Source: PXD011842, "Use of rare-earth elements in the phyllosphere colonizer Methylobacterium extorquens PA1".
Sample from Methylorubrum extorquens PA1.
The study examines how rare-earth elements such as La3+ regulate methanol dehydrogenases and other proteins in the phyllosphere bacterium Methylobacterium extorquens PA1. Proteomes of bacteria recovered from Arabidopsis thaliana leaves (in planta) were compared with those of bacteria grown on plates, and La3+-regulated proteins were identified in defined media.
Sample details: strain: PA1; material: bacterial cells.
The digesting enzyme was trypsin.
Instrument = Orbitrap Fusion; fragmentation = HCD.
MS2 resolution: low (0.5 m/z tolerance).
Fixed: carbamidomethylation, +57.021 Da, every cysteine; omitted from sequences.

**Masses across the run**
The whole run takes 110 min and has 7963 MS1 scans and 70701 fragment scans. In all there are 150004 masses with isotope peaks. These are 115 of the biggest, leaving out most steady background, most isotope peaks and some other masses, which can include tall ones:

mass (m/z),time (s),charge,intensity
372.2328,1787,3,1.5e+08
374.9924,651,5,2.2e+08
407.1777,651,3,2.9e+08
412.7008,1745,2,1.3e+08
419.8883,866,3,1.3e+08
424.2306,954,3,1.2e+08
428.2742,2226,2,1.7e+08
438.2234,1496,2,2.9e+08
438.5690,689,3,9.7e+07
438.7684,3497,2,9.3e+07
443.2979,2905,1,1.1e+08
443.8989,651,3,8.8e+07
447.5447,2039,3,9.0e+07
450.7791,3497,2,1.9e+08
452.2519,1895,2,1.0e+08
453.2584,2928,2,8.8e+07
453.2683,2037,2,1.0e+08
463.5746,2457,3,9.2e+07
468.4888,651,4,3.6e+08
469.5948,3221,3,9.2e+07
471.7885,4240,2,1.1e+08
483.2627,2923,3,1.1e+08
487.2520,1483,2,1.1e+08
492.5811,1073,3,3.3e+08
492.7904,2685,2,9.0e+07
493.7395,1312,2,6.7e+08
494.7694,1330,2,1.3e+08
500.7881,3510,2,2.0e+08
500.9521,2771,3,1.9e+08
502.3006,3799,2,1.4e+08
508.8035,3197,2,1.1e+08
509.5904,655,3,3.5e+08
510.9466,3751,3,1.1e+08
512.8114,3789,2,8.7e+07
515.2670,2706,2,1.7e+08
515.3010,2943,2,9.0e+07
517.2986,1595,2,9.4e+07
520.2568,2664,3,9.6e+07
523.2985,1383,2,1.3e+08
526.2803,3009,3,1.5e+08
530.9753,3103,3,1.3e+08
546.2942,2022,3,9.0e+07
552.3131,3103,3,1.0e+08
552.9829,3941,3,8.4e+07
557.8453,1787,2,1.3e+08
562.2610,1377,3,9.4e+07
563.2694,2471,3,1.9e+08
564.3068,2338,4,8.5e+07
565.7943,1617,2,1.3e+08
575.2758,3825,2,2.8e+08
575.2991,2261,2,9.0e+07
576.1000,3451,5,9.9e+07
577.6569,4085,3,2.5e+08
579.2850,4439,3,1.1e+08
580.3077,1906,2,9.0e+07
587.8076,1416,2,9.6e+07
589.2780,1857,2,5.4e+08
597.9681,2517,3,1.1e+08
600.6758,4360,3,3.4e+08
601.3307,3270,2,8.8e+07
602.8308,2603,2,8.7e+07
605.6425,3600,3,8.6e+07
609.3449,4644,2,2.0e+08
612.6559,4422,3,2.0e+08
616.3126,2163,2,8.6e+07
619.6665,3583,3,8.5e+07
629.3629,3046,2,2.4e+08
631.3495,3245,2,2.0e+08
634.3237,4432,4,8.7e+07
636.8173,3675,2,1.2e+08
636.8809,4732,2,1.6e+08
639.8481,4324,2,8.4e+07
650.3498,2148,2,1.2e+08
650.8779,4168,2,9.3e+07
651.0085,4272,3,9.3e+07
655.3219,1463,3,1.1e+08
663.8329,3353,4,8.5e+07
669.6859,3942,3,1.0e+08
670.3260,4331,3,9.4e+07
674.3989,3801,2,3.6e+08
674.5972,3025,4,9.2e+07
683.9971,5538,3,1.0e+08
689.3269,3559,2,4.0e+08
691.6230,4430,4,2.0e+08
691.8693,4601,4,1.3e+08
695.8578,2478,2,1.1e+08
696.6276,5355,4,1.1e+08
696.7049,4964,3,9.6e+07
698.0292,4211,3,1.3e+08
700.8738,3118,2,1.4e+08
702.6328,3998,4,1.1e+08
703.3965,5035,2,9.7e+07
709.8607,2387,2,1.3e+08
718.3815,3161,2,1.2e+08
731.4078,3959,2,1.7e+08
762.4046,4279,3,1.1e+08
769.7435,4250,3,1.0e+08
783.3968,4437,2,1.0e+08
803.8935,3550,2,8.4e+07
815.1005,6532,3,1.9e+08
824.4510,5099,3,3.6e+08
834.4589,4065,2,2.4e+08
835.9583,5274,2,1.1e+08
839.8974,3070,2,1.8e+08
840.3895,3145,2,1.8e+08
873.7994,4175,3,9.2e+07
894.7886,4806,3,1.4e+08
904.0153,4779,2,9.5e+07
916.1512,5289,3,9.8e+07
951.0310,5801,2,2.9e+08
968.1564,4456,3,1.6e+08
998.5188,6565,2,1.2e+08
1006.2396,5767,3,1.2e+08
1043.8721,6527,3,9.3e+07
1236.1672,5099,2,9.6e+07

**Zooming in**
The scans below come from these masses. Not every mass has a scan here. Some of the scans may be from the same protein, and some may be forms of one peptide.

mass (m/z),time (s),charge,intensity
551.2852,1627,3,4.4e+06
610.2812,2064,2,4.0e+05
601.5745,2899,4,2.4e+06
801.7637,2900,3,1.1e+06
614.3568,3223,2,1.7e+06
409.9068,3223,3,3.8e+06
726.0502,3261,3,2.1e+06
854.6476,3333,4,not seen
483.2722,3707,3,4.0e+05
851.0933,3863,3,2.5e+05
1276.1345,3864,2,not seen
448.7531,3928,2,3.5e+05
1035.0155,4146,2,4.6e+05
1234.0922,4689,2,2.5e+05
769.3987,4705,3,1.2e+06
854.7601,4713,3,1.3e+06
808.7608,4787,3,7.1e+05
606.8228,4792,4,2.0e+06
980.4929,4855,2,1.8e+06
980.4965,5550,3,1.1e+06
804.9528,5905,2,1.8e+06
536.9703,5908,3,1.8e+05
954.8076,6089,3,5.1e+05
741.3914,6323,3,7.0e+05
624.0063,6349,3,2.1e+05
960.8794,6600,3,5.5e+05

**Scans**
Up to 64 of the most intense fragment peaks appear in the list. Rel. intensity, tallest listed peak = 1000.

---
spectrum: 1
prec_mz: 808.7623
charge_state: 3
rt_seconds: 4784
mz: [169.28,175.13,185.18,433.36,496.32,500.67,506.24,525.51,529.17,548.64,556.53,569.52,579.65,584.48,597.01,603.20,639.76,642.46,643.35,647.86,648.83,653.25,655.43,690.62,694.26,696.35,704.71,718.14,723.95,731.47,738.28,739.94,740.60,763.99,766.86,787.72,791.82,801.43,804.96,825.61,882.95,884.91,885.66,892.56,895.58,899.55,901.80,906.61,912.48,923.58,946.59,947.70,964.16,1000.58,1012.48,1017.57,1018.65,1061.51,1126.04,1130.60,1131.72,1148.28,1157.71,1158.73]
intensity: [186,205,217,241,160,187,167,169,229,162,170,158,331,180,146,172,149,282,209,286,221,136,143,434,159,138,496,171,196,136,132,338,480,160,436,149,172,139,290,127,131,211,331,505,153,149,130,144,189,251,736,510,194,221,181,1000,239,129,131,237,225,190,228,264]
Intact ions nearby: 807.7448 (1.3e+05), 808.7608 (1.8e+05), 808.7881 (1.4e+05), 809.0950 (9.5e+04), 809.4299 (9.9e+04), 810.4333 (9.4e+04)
Putative peptide: LREAGDPAIFSHLAPVFEAVER, good, 90%
Protein: Uroporphyrinogen decarboxylase (hemE, A0AAX3WLZ1, Methylorubrum extorquens)
Fragment annotation:
y9 1017.57
y8 946.59
y8 M+1 947.70
b13++ 704.71
b14++ 739.94
b11++ 579.65
b12++ 647.86
b6 642.46
b9 923.58
y9 M+1 1018.65
y10 1130.60
b11 1157.71
y9-NH3 1000.58
y1 175.13
a9 895.58

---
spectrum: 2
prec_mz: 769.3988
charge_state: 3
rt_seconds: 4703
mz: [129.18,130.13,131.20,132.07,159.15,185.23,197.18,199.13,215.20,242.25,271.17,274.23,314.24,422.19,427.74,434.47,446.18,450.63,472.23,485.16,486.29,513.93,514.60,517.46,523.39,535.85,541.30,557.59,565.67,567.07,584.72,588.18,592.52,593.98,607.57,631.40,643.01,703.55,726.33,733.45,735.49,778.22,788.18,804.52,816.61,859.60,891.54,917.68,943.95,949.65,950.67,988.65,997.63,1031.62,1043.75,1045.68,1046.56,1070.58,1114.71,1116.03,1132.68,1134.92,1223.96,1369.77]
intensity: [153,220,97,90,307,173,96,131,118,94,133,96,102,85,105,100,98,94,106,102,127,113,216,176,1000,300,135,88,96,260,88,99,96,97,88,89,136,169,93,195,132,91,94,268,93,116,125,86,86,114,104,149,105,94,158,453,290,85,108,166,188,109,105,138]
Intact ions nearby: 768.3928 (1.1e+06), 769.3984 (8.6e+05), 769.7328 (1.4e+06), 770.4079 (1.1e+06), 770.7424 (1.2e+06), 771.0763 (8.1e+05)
Putative peptide: AFKGLDAITAWSPGSASEALASR, firm, 99%
Protein: Maltokinase (treS, A0A1S1P8L9, Methylorubrum extorquens)
Fragment annotation:
y11++ 523.39
y11 1045.68
imm W 159.15
y11 M+1 1046.56
y8 804.52
y12++ 567.07
y7 733.45
y12 1132.68
y5 or b5 517.46
b7 703.55
b10 988.65
y9 891.54
y12-H2O 1114.71
b11++ 588.18
b8 816.61
b12++ 631.40
b9 917.68

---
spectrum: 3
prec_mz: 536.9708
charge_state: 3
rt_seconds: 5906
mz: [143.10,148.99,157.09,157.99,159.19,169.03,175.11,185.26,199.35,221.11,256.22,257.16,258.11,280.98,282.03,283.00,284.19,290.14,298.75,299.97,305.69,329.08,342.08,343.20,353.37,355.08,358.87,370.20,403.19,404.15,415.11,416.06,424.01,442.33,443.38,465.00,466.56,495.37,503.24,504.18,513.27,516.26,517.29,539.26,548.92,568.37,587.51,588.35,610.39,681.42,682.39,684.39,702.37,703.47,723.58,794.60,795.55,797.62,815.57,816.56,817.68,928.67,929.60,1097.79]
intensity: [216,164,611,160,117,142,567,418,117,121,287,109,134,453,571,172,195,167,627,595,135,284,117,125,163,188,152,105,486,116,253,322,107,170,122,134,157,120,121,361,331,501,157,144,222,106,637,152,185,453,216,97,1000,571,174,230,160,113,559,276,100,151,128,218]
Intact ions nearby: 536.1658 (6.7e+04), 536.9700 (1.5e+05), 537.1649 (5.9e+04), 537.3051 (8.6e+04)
Putative peptide: ALAAADPALLDALLDR, firm, 99%
Protein: Uroporphyrinogen decarboxylase (hemE, A0AAX3WLZ1, Methylorubrum extorquens)
Fragment annotation:
y6 702.37
y5 587.51
a2 or y1-H2O 157.09
y6 M+1 703.47
y1 175.11
y7 815.57
y4 516.26
y3 403.19
b8 681.42
b2 185.26
b6 513.27
b3 256.22
y7 M+1 816.56
b9 794.60
y10++ 548.92
b8 M+1 682.39
b7 610.39
y2 290.14
y4 M+1 517.29
y5 M+1 588.35
y8 928.67
y8++ 465.00
b6-H2O 495.37
y3 M+1 404.15
y6-H2O 684.39

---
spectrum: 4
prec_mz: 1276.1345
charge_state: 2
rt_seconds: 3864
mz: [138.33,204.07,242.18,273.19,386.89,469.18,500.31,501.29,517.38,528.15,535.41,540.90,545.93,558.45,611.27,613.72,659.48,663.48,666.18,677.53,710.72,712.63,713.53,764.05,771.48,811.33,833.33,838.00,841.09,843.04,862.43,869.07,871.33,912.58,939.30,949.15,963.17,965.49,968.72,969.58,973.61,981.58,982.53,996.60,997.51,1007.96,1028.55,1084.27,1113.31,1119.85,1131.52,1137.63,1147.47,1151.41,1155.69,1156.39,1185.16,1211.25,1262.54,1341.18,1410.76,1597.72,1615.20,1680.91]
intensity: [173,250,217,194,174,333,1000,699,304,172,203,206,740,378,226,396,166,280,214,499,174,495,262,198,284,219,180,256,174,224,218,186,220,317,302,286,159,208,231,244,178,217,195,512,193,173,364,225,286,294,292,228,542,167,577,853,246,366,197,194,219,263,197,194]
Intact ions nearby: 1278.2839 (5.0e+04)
Putative peptide: LQPTTTANQADEATQGPDVLPLDR, good, 90%
Protein: MarR family transcriptional regulator (KEC54_00450, A0AAX3WFF3, Methylorubrum extorquens)
Fragment annotation:
y4 500.31
y22++ 1155.69
y6 712.63
y5 613.72
y13 1410.76
y9 981.58
b2 242.18
y2-NH3 273.19

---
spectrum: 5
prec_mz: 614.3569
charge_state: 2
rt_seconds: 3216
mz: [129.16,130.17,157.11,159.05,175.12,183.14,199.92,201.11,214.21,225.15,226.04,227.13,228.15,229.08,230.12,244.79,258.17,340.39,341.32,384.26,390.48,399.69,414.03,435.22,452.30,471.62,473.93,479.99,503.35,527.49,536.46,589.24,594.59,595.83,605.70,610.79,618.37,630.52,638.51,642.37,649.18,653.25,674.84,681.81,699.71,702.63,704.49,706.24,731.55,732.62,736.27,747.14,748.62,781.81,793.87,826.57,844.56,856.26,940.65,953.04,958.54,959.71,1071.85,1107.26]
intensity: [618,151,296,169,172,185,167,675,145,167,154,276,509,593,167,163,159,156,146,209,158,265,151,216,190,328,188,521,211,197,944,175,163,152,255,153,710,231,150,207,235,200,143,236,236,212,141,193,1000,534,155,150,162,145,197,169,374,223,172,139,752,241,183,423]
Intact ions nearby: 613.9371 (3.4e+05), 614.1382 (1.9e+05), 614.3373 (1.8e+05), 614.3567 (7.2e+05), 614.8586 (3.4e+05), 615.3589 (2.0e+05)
Putative peptide: GVLNILDEAKR, firm, 99%
Protein: Maltokinase (treS, A0A1S1P8L9, Methylorubrum extorquens)
Fragment annotation:
y6 731.55
y9++ 536.46
y8 958.54
y5 618.37
a2 129.16
y6 M+1 732.62
y8++ 479.99
y7 844.56
b2 157.11
y8 M+1 959.71
y4 503.35
b4 384.26
b10++ or y9-H2O++ 527.49
y1 175.12

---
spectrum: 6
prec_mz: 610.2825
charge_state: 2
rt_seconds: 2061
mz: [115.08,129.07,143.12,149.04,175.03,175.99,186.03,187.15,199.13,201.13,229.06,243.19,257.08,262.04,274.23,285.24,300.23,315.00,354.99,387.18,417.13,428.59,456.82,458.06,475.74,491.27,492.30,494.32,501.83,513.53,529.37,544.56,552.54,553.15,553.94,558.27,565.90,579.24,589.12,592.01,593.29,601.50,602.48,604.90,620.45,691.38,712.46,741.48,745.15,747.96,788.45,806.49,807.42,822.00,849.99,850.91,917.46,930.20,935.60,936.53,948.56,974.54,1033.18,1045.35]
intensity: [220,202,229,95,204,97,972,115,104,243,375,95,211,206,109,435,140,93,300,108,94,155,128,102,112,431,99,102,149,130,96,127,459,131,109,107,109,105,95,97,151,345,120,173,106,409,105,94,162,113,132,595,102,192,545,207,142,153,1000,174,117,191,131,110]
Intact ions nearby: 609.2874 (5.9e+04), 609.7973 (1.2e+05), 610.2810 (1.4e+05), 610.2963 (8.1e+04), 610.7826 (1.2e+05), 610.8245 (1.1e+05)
Putative peptide: [Carbamyl]-AAVEDAETQSR, good, 85%; alternatively other, speculative, 15%
Protein: Maltokinase (treS, A0A1S1P8L9, Methylorubrum extorquens)
Fragment annotation:
y8 935.60
b2 186.03
y7 806.49
b3 285.24
y4 491.27
y6 691.38
prec-H2O++ 601.50
b1 115.08
a3 257.08
y2 262.04
y1 175.03
y8 M+1 936.53
y8-H2O 917.46
b10 1045.35
y5 620.45
y7 M+1 807.42
y4 M+1 492.30
b5 529.37

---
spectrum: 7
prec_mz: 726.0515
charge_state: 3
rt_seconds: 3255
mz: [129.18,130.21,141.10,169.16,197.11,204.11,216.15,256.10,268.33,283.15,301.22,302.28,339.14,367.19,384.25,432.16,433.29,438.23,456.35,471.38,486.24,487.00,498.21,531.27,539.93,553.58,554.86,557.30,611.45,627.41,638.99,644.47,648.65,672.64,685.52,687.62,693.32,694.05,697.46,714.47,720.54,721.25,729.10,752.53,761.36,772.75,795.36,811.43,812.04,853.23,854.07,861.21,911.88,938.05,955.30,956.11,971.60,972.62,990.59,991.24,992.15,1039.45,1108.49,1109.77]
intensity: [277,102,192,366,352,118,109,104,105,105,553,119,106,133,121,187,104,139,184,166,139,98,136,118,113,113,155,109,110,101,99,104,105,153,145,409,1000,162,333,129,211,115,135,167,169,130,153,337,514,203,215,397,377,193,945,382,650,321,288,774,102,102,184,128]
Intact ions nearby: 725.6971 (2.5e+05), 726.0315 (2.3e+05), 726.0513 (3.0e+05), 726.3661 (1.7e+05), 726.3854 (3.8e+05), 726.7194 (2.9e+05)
Putative peptide: VPASTVTQGNLHPETLIEGGR, firm, 99%
Protein: Uroporphyrinogen decarboxylase (hemE, A0AAX3WLZ1, Methylorubrum extorquens)
Fragment annotation:
y20+++ 693.32
y18++ or b10 955.30
y9 971.60
y16++ 861.21
y17++ 911.88
a2 169.16
b2 197.11
y15++ 811.43
y9 M+1 972.62
y19++ 990.59
b5 456.35
y10 1108.49
y14++ 761.36
y10++ 554.86
y9++ 486.24
y5 531.27
y11++ 611.45
b3 268.33
y6 644.47
y20++ 1039.45
y6-NH3 627.41

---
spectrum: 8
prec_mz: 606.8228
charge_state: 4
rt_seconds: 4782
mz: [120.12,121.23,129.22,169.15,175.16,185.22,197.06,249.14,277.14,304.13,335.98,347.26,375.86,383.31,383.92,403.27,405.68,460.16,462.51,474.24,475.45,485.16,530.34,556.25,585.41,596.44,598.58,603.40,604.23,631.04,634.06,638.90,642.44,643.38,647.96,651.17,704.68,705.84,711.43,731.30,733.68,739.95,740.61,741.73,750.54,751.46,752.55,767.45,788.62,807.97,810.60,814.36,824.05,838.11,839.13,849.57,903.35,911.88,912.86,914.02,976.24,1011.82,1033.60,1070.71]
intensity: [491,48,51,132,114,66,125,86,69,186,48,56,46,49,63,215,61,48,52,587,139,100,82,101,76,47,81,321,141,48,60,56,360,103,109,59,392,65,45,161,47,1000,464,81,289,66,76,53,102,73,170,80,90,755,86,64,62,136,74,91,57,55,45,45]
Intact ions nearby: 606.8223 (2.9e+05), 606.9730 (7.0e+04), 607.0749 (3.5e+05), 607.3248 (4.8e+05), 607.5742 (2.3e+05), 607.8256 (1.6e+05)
The same neutral mass as scan 1, in a different charge state and at about the same time. The peaks in common include scan 1's b6, b12++, b13++, b14++ and y1.
Putative peptide: LREAGDPAIFSHLAPVFEAVER, firm, 99%
Protein: Uroporphyrinogen decarboxylase (hemE, A0AAX3WLZ1, Methylorubrum extorquens)
Fragment annotation:
b14++ 739.95
b16++ 838.11
y4 474.24
imm F 120.12
b13++ 704.68
b6 642.44
y5 603.40
y6 750.54
y3 403.27
y2 304.13
b8 810.60
b14-H2O++ or b14-NH3++ 731.30
y5 M+1 604.23
b17++ 911.88
y1 175.16
b12++ 647.96
b6 M+1 643.38
b15++ 788.62
y5-H2O 585.41
y14++ 807.97
y7 849.57
b18++ 976.24
b19++ 1011.82
b9++ 462.51
y6++ 375.86
b10 1070.71

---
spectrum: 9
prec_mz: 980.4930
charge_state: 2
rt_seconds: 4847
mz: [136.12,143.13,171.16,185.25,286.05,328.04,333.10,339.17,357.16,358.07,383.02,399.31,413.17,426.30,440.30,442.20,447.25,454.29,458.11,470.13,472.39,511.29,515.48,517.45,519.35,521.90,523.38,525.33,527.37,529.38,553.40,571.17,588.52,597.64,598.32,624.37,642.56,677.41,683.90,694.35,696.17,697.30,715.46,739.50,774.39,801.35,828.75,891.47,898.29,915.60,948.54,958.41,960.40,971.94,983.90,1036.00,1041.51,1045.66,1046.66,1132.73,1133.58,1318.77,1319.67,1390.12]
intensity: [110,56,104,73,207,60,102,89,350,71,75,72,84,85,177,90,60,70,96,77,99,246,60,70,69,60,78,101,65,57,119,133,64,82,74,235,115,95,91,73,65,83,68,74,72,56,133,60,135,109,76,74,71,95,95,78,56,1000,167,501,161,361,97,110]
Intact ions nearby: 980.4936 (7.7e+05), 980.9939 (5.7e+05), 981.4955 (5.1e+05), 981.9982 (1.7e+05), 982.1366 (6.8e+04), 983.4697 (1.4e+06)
Against scan 2, the neutral mass is about 346.20 Da lighter. The peaks in common include that scan's y9, y11, y11++ and y12. Moved by the same mass: that scan's b7 to 357.16 (b4 here), b10 to 642.56 (b7 here).
Putative peptide: GLDAITAWSPGSASEALASR, firm, 99%
Protein: Maltokinase (treS, A0A1S1P8L9, Methylorubrum extorquens)
Fragment annotation:
y11 1045.66
y12 1132.73
y13 1318.77
b4 357.16
b7-H2O 624.37
b3 286.05
y11 M+1 1046.66
y12 M+1 1133.58
b8 828.75
b6-H2O 553.40
b7 642.56
b9 915.60
b2 171.16
y3 333.10
y13 M+1 1319.67
prec-H2O++ 971.94
a5 442.20
b4-H2O 339.17
y11++ 523.38
y10 948.54
b4 M+1 358.07
y5 517.45
y7-H2O 715.46
y9 891.47
a2 143.13

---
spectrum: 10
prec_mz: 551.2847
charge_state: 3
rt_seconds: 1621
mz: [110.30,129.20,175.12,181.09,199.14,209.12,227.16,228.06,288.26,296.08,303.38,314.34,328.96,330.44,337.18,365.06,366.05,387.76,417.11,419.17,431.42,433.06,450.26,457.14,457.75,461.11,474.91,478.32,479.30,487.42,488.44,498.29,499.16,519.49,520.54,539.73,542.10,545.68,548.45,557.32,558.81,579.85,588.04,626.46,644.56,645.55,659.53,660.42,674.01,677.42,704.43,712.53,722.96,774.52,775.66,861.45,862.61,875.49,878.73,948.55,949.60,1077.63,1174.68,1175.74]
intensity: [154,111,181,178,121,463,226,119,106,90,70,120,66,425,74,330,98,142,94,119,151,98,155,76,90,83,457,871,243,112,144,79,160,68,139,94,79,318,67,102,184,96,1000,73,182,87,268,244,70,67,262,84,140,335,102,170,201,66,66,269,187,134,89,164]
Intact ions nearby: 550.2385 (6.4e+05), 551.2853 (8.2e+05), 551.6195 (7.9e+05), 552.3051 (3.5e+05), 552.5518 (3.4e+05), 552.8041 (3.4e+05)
Putative peptide: HAGVLPESSDGDALKR, firm, 99%
Protein: Uroporphyrinogen decarboxylase (hemE, A0AAX3WLZ1, Methylorubrum extorquens)
Fragment annotation:
y11++ 588.04
b5 478.32
b2 209.12
y9++ 474.91
y6++ 330.44
y7 774.52
b4 365.06
prec-H2O+++ 545.68
y9 948.55
y6 659.53
b7 704.43
b5 M+1 479.30
y9 M+1 949.60
y12++ 644.56
y1 175.12
a2 181.09
y8 861.45
y8++ 431.42
b10-H2O++ 488.44
y10 1077.63
y4 487.42
b6++ or y8+++ 288.26
y7 M+1 775.66
b6-H2O 557.32
b4 M+1 366.05
y10++ 539.73
y11 1174.68
a4 337.18
y2 303.38

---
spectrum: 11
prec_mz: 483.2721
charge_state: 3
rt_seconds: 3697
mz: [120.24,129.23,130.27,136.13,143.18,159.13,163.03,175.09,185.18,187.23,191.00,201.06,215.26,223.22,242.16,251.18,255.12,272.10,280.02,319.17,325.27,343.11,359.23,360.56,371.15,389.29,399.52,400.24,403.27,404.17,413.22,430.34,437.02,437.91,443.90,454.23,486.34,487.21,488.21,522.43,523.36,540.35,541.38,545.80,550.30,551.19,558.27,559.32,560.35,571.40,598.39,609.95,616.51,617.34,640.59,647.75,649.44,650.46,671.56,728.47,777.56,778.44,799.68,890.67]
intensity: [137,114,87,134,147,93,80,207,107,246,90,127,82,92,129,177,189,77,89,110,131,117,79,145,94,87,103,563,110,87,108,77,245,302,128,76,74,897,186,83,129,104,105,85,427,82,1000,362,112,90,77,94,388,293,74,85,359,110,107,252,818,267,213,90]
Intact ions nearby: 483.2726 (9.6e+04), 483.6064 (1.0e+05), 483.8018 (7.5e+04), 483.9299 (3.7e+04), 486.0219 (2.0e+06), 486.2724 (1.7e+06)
Putative peptide: HIADLVAGIASGAPR, firm, 99%
Protein: DNA repair protein RadA (radA, A0AAX3WEV8, Methylorubrum extorquens)
Fragment annotation:
y6 558.27
y5 487.21
b8 777.56
y4 400.24
b5 550.30
y6 M+1 559.32
b6 649.44
b8 M+1 778.44
y8 728.47
y1 175.09
y2-NH3 255.12
y5 M+1 488.21
b2 251.18
b6++ or y3-H2O 325.27
y3 343.11
b6 M+1 650.46
y7 671.56
y6-H2O 540.35
a2 223.22
b9 890.67
b8++ 389.29
b5 M+1 551.19
y2 272.10

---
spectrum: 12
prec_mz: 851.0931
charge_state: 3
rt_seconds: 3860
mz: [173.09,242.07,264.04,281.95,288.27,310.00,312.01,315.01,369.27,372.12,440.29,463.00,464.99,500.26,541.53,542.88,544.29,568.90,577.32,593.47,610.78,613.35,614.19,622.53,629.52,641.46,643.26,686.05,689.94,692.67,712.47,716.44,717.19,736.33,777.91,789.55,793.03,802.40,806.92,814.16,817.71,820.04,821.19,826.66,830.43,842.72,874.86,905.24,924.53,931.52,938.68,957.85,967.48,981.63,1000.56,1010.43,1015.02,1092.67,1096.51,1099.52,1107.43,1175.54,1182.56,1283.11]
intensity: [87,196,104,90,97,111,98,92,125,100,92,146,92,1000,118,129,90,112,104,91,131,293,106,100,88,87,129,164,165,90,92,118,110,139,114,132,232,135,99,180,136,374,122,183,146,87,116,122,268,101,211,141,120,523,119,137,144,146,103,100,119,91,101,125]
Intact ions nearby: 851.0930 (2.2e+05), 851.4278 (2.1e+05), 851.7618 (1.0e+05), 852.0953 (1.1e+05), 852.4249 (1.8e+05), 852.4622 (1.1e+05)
The same neutral mass as scan 4, at another charge and at about the same time. Shared peaks include that scan's b2, y4, y5, y6 and y9.
Putative peptide: LQPTTTANQADEATQGPDVLPLDR, good, 90%
Protein: MarR family transcriptional regulator (KEC54_00450, A0AAX3WFF3, Methylorubrum extorquens)
Fragment annotation:
y4 500.26
y9 981.63
y5 613.35
y8 924.53
b2 242.07
y8++ 463.00
y5 M+1 614.19
b4 440.29
y6 712.47
y12++ 641.46

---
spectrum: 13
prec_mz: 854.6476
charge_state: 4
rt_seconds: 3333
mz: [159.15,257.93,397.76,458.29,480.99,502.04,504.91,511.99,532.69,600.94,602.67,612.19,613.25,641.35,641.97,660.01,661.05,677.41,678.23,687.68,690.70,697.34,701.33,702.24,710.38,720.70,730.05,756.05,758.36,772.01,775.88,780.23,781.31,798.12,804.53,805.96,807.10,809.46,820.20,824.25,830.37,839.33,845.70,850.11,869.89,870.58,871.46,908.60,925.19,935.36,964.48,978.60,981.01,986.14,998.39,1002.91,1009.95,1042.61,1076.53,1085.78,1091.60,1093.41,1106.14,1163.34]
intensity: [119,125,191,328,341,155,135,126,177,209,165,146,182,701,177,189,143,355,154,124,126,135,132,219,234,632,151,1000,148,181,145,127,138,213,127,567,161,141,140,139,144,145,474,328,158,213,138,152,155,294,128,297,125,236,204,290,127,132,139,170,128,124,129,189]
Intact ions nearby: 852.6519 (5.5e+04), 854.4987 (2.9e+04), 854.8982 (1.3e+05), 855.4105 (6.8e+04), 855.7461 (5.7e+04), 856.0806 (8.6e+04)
Putative peptide: GRCEACNGWNTIQEEVASAGPQSGPAATRPSR via the M+1 peak, tentative, 40%; alternatively GRCEACNGWNTIQEEVASAGPQ[Deamidated]SGPAATRPSR, speculative, 25%; alternatively other, speculative, 35%
The 1 Da shift has two readings: isotope or deamidation.
Protein: DNA repair protein RadA (radA, A0AAX3WEV8, Methylorubrum extorquens), if the peptide is right
Fragment annotation, taking the likeliest candidate:
y16++ 756.05
y13++ 641.35
y15++ 720.70
prec-H2O++++ 850.11
b12++ 710.38
y20++ 998.39
y18++ 869.89
y7 758.36
b9 1091.60
imm W 159.15

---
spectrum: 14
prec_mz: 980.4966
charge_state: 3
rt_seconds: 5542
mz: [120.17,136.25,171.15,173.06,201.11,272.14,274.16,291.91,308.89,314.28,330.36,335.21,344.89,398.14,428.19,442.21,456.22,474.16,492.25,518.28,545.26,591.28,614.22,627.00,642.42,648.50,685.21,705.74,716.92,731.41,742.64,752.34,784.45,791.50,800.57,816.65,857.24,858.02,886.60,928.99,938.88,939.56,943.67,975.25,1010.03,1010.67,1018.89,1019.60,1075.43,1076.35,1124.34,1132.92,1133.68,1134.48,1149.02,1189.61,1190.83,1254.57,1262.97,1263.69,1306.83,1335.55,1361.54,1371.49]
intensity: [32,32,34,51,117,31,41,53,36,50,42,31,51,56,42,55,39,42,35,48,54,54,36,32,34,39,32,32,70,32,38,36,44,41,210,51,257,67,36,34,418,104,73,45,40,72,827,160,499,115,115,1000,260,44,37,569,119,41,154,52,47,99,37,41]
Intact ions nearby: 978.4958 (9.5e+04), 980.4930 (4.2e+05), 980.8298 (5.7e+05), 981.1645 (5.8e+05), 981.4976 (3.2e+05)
Putative peptide: AEAGSFLDLCYNPAFATEVTLQPIRR, firm, 99%
Protein: Uroporphyrinogen decarboxylase (hemE, A0AAX3WLZ1, Methylorubrum extorquens)
Fragment annotation:
y19++ 1132.92
y17++ 1018.89
y20++ 1189.61
y18++ 1075.43
y16++ 938.88
y15++ 857.24
y21++ 1262.97
b2 201.11
b5-H2O 398.14
b6-H2O 545.26
a2 173.06
y2-NH3 314.28
y11++ 642.42
imm F 120.17
imm Y 136.25
b3 272.14
y5++ 335.21

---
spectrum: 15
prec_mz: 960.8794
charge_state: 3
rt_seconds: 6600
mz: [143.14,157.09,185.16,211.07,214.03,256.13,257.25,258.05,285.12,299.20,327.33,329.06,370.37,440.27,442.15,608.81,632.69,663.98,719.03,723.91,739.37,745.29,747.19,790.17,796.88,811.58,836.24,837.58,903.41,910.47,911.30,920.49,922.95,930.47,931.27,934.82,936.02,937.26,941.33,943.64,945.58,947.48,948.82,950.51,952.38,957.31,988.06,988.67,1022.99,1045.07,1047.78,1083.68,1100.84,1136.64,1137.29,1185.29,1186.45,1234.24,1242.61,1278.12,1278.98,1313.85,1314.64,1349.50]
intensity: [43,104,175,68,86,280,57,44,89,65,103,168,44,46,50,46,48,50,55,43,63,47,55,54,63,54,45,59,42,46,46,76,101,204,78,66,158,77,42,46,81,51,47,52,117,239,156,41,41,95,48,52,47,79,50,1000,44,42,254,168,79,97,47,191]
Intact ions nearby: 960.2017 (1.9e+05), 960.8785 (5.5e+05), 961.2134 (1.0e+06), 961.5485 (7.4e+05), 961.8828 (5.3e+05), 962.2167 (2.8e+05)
Relative to scan 3, this peptide measures about 1271.73 Da heavier. Shared peaks include that scan's b2 and b3. Shifted by that mass, divided by the ion's charge: that scan's y8++ to 1100.84 (y19++ here).
Putative peptide: ALAAADPALLDALLDRLVAVQTEYLVR, good, 90%
Protein: Uroporphyrinogen decarboxylase (hemE, A0AAX3WLZ1, Methylorubrum extorquens)
Fragment annotation:
b3 256.13
y22++ 1242.61
y16++ 930.47
b2 185.16
y23++ 1278.12
a2 or y1-H2O 157.09
b4 327.33
y19++ 1100.84
y12++ 723.91

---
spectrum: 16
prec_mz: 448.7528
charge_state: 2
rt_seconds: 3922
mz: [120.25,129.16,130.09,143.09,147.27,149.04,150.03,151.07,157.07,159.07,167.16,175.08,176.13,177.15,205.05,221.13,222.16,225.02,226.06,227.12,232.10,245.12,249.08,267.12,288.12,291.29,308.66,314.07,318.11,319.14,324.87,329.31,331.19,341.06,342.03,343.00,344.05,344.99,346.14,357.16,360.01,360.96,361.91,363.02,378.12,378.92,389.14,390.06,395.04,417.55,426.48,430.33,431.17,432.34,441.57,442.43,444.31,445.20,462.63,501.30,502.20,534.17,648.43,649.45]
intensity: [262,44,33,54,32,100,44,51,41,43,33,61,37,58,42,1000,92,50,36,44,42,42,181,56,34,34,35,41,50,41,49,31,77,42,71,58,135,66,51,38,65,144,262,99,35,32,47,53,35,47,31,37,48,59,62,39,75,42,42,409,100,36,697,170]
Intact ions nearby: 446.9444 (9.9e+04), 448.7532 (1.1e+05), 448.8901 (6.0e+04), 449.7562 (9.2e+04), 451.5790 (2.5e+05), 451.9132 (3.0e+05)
Putative peptide: TFFGLVGR, firm, 99%
Protein: TetR family transcriptional regulator (BK022_03460, A0A1S1P9C0, Methylorubrum extorquens)
Fragment annotation:
a2 221.13
y6 648.43
y5 501.30
imm F 120.25
b2 249.08
y6 M+1 649.45
y5 M+1 502.20
y3 331.19
y4 444.31
y1 175.08
y2 232.10
y1-H2O 157.07
b3-H2O 378.12

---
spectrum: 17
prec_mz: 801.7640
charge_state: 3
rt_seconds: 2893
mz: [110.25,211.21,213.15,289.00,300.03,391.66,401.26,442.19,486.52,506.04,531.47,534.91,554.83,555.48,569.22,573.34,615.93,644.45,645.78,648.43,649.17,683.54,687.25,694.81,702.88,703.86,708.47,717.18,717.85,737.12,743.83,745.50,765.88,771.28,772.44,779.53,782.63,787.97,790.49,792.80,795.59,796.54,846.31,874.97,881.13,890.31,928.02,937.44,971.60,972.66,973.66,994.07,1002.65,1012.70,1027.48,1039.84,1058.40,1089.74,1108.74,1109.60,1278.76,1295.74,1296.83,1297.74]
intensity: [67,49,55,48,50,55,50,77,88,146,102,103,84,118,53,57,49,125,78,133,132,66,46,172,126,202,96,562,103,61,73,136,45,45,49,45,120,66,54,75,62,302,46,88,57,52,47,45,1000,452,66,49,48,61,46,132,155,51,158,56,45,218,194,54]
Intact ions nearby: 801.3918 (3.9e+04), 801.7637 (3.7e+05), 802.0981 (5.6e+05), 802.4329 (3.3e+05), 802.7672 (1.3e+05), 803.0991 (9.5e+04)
Against scan 7, this peptide measures about 227.14 Da heavier. Shared peaks include that scan's y5, y6, y9, y9++, y10 and y10++. Moved by the same mass: scan 7's b5 to 683.54 (b7 here).
Putative peptide: ARVPASTVTQGNLHPETLIEGGR, firm, 99%
Protein: Uroporphyrinogen decarboxylase (hemE, A0AAX3WLZ1, Methylorubrum extorquens)
Fragment annotation:
y9 971.60
b14++ 717.18
y9 M+1 972.66
b13 1295.74
b13 M+1 1296.83
y10 1108.74
b20++ 1058.40
y7 745.50
b13++ 648.43
y6 644.45
b8 782.63
b11++ 534.91
y5 531.47
y9++ 486.52
y10++ 554.83
imm H 110.25
b7 683.54
y10 M+1 1109.60
y4-NH3 401.26
b2-NH3 211.21
b18-H2O++ 928.02
b13-NH3 1278.76

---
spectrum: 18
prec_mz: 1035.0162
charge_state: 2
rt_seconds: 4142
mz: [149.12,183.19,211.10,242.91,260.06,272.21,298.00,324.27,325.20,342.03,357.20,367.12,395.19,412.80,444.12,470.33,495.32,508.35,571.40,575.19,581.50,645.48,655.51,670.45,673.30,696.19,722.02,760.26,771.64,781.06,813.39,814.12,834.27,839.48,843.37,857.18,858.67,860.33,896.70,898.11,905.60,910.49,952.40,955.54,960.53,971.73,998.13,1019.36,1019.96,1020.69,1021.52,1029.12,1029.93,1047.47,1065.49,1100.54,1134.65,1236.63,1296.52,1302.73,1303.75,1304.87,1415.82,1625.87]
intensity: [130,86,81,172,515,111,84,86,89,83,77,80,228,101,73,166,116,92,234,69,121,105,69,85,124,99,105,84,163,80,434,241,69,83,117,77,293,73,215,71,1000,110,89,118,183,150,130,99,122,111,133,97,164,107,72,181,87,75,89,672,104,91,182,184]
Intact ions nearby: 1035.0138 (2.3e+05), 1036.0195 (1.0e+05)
Putative peptide: MQPSPLISDELSAETPTPR, firm, 99%
Protein: TetR family transcriptional regulator (BK022_03460, A0A1S1P9C0, Methylorubrum extorquens)
Fragment annotation:
y17++ 905.60
y12 1302.73
b2 260.06
y15++ 813.39
y8 858.67
y5 571.40
y17-H2O++ 896.70
y15 1625.87
y13 1415.82
y10 1100.54
y4 470.33
y7 771.64
y9 971.73
y2 272.21
y12 M+1 1303.75
b9-NH3 952.40
b3 357.20
y16++ 857.18
b4 444.12

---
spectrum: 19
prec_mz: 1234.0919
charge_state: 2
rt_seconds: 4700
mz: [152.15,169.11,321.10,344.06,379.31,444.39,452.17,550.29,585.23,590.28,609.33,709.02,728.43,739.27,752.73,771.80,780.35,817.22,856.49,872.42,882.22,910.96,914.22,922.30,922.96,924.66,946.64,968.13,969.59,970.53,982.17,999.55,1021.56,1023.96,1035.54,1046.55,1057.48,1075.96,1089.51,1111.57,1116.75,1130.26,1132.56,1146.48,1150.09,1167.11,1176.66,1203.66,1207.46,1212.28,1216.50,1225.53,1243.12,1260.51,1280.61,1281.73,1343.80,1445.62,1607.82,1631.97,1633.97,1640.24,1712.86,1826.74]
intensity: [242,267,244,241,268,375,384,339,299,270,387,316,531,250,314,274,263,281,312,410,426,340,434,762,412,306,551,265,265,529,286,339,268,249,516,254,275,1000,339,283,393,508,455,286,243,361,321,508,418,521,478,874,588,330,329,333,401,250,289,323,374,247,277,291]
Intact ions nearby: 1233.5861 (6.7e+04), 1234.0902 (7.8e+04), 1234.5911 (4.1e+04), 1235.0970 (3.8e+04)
Putative peptide: none found

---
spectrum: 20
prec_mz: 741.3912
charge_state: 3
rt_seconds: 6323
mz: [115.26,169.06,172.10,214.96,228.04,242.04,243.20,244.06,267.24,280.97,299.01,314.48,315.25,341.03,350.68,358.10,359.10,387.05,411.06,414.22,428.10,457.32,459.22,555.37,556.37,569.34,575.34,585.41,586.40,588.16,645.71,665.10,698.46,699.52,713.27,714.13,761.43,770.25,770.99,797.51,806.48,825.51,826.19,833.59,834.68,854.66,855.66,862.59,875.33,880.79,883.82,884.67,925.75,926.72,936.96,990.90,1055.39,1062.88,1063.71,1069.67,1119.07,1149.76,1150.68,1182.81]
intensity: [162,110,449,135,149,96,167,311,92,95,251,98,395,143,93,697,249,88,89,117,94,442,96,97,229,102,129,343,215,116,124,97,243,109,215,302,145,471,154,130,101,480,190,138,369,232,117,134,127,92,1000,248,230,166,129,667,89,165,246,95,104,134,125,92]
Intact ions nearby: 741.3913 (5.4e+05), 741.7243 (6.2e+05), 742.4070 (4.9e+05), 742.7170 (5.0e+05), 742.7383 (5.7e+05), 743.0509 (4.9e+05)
Putative peptide: [Carbamyl]-AGADVVQIFESHAGVLPALER, good, 90%
Protein: Uroporphyrinogen decarboxylase (hemE, A0AAX3WLZ1, Methylorubrum extorquens)
Fragment annotation:
y16++ 883.82
b4 358.10
y18++ 990.90
y14++ 770.25
b2 172.10
b5 457.32
y5 585.41
y6 698.46
y8 854.66
y9 925.75
b6 556.37
b14++ or y13++ 713.27
b3 243.20
y9 M+1 926.72
b1 115.26
y11 1149.76
b8 or y7 797.51
y11++ 575.34
y8 M+1 855.66
y6 M+1 699.52

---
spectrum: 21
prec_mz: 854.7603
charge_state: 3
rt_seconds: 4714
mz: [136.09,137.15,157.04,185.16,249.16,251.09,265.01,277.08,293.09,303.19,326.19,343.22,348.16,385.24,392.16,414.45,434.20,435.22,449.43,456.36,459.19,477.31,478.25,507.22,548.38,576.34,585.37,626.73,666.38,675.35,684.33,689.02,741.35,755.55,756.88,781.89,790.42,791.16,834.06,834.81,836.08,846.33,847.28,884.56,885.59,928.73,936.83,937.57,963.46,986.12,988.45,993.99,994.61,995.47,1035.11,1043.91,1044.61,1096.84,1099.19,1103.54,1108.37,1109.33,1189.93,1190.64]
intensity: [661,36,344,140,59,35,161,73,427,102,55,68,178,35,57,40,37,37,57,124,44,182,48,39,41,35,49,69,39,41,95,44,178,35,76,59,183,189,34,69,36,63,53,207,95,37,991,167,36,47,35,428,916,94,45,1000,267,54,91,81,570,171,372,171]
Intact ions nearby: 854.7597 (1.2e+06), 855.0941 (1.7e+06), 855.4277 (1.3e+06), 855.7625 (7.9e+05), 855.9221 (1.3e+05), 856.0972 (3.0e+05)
Putative peptide: ALYEVDYEVNNRPDWIEIPAR, firm, 99%
Protein: Maltokinase (treS, A0A1S1P8L9, Methylorubrum extorquens)
Fragment annotation:
y17++ 1043.91
y15++ 936.83
imm Y 136.09
y18++ 1108.37
y16++ 993.99
y5++ 293.09
y19++ 1189.93
a2 or y1-H2O 157.04
y7 884.56
y13++ 790.42
b4 477.31
b3 348.16
y12++ 741.35
b2 185.16
y4 456.36
y7 M+1 885.59
y11++ 684.33
y18-H2O++ 1099.19
y3 343.22
y3-NH3 326.19
y5 585.37
b4 M+1 478.25
b4-H2O 459.19
a5 548.38
b5 576.34

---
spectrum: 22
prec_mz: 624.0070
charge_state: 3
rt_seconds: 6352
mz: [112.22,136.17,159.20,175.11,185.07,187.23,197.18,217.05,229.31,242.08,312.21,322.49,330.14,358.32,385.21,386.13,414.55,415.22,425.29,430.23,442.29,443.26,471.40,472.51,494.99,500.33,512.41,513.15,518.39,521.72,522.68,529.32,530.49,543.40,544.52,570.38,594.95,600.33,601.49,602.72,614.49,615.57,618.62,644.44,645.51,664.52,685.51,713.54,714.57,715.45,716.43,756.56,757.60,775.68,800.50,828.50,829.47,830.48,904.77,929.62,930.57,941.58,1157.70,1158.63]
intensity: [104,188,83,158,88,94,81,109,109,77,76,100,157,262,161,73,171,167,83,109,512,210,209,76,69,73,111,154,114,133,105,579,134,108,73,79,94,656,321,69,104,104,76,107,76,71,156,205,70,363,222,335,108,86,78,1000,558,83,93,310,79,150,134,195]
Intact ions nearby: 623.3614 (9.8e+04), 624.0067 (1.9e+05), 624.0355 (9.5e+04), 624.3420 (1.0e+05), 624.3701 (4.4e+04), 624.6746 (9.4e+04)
Putative peptide: not identified

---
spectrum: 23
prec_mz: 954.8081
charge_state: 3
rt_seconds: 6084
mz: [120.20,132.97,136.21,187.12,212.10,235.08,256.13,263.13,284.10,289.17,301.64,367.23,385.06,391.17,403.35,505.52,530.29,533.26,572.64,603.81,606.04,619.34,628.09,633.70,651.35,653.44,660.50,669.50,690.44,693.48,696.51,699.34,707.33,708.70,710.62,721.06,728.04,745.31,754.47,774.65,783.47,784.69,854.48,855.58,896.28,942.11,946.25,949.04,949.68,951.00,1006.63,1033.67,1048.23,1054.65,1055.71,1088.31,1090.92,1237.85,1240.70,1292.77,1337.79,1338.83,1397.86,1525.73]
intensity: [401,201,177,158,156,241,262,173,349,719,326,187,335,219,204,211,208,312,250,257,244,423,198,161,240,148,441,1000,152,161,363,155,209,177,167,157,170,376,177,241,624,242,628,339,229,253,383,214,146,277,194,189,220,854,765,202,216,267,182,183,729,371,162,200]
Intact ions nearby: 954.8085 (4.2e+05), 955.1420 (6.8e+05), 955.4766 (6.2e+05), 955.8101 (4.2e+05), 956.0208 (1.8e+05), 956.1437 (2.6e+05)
Putative peptide: GALPHETTLLGFCGAPWTVASYMIGGR, firm, 99%
Protein: Uroporphyrinogen decarboxylase (hemE, A0AAX3WLZ1, Methylorubrum extorquens)
Fragment annotation:
y12++ 669.50
y10 1054.65
y12 1337.79
y3 289.17
y8 854.48
y7 783.47
b12++ 619.34
imm F 120.20
y12 M+1 1338.83
y6 696.51
y8 M+1 855.58
y5 533.26
b12 1237.85
b17-H2O++ 896.28
b11 1090.92
prec-H2O+++ 949.04
b15 1525.73
b10 1033.67
y11 1240.70
imm Y 136.21
b15-H2O++ 754.47
b14++ 728.04
b13 1397.86
b13++ 699.34
b13-H2O++ 690.44

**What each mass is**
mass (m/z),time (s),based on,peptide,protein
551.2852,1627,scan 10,HAGVLPESSDGDALKR,hemE
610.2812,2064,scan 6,[Carbamyl]-AAVEDAETQSR,treS
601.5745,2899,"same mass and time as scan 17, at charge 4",ARVPASTVTQGNLHPETLIEGGR,hemE
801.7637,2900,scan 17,ARVPASTVTQGNLHPETLIEGGR,hemE
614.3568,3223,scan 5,GVLNILDEAKR,treS
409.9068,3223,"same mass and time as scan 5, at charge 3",GVLNILDEAKR,treS
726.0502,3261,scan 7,VPASTVTQGNLHPETLIEGGR,hemE
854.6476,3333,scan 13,GRCEACNGWNTIQEEVASAGPQSGPAATRPSR via the M+1 peak (only a guess),"radA, if the peptide is right"
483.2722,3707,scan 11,HIADLVAGIASGAPR,radA
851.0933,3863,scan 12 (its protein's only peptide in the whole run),LQPTTTANQADEATQGPDVLPLDR,MarR family transcriptional regulator (A0AAX3WFF3) (rests on one peptide)
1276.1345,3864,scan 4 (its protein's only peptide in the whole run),LQPTTTANQADEATQGPDVLPLDR,MarR family transcriptional regulator (A0AAX3WFF3) (rests on one peptide)
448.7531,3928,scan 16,TFFGLVGR,TetR family transcriptional regulator (A0A1S1P9C0)
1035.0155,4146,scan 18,MQPSPLISDELSAETPTPR,TetR family transcriptional regulator (A0A1S1P9C0)
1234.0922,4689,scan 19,unassigned,-
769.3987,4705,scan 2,AFKGLDAITAWSPGSASEALASR,treS
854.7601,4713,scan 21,ALYEVDYEVNNRPDWIEIPAR,treS
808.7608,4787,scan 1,LREAGDPAIFSHLAPVFEAVER,hemE
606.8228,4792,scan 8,LREAGDPAIFSHLAPVFEAVER,hemE
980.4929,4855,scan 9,GLDAITAWSPGSASEALASR,treS
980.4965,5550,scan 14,AEAGSFLDLCYNPAFATEVTLQPIRR,hemE
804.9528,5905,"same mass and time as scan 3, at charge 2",ALAAADPALLDALLDR,hemE
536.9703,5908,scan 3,ALAAADPALLDALLDR,hemE
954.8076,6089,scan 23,GALPHETTLLGFCGAPWTVASYMIGGR,hemE
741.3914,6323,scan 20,[Carbamyl]-AGADVVQIFESHAGVLPALER,hemE
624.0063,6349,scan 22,unassigned,-
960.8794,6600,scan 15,ALAAADPALLDALLDRLVAVQTEYLVR,hemE

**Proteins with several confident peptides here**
- Scans 1, 3, 7, 8, 10, 14, 15, 17, 20 and 23: 9 peptides of Uroporphyrinogen decarboxylase (hemE, A0AAX3WLZ1, Methylorubrum extorquens). These scans cover residues 47-72, 117-138, 141-167, 177-203, 207-243 and 302-324 of its 370 residues.
- Scans 2, 5, 6, 9 and 21: 5 peptides of Maltokinase (treS, A0A1S1P8L9, Methylorubrum extorquens). These scans cover residues 887-909, 1032-1042 and 1052-1083 of its 1088 residues.
- Scans 16 and 18: 2 peptides of TetR family transcriptional regulator (BK022_03460, A0A1S1P9C0, Methylorubrum extorquens). These scans cover residues 1-19 and 169-176 of its 215 residues.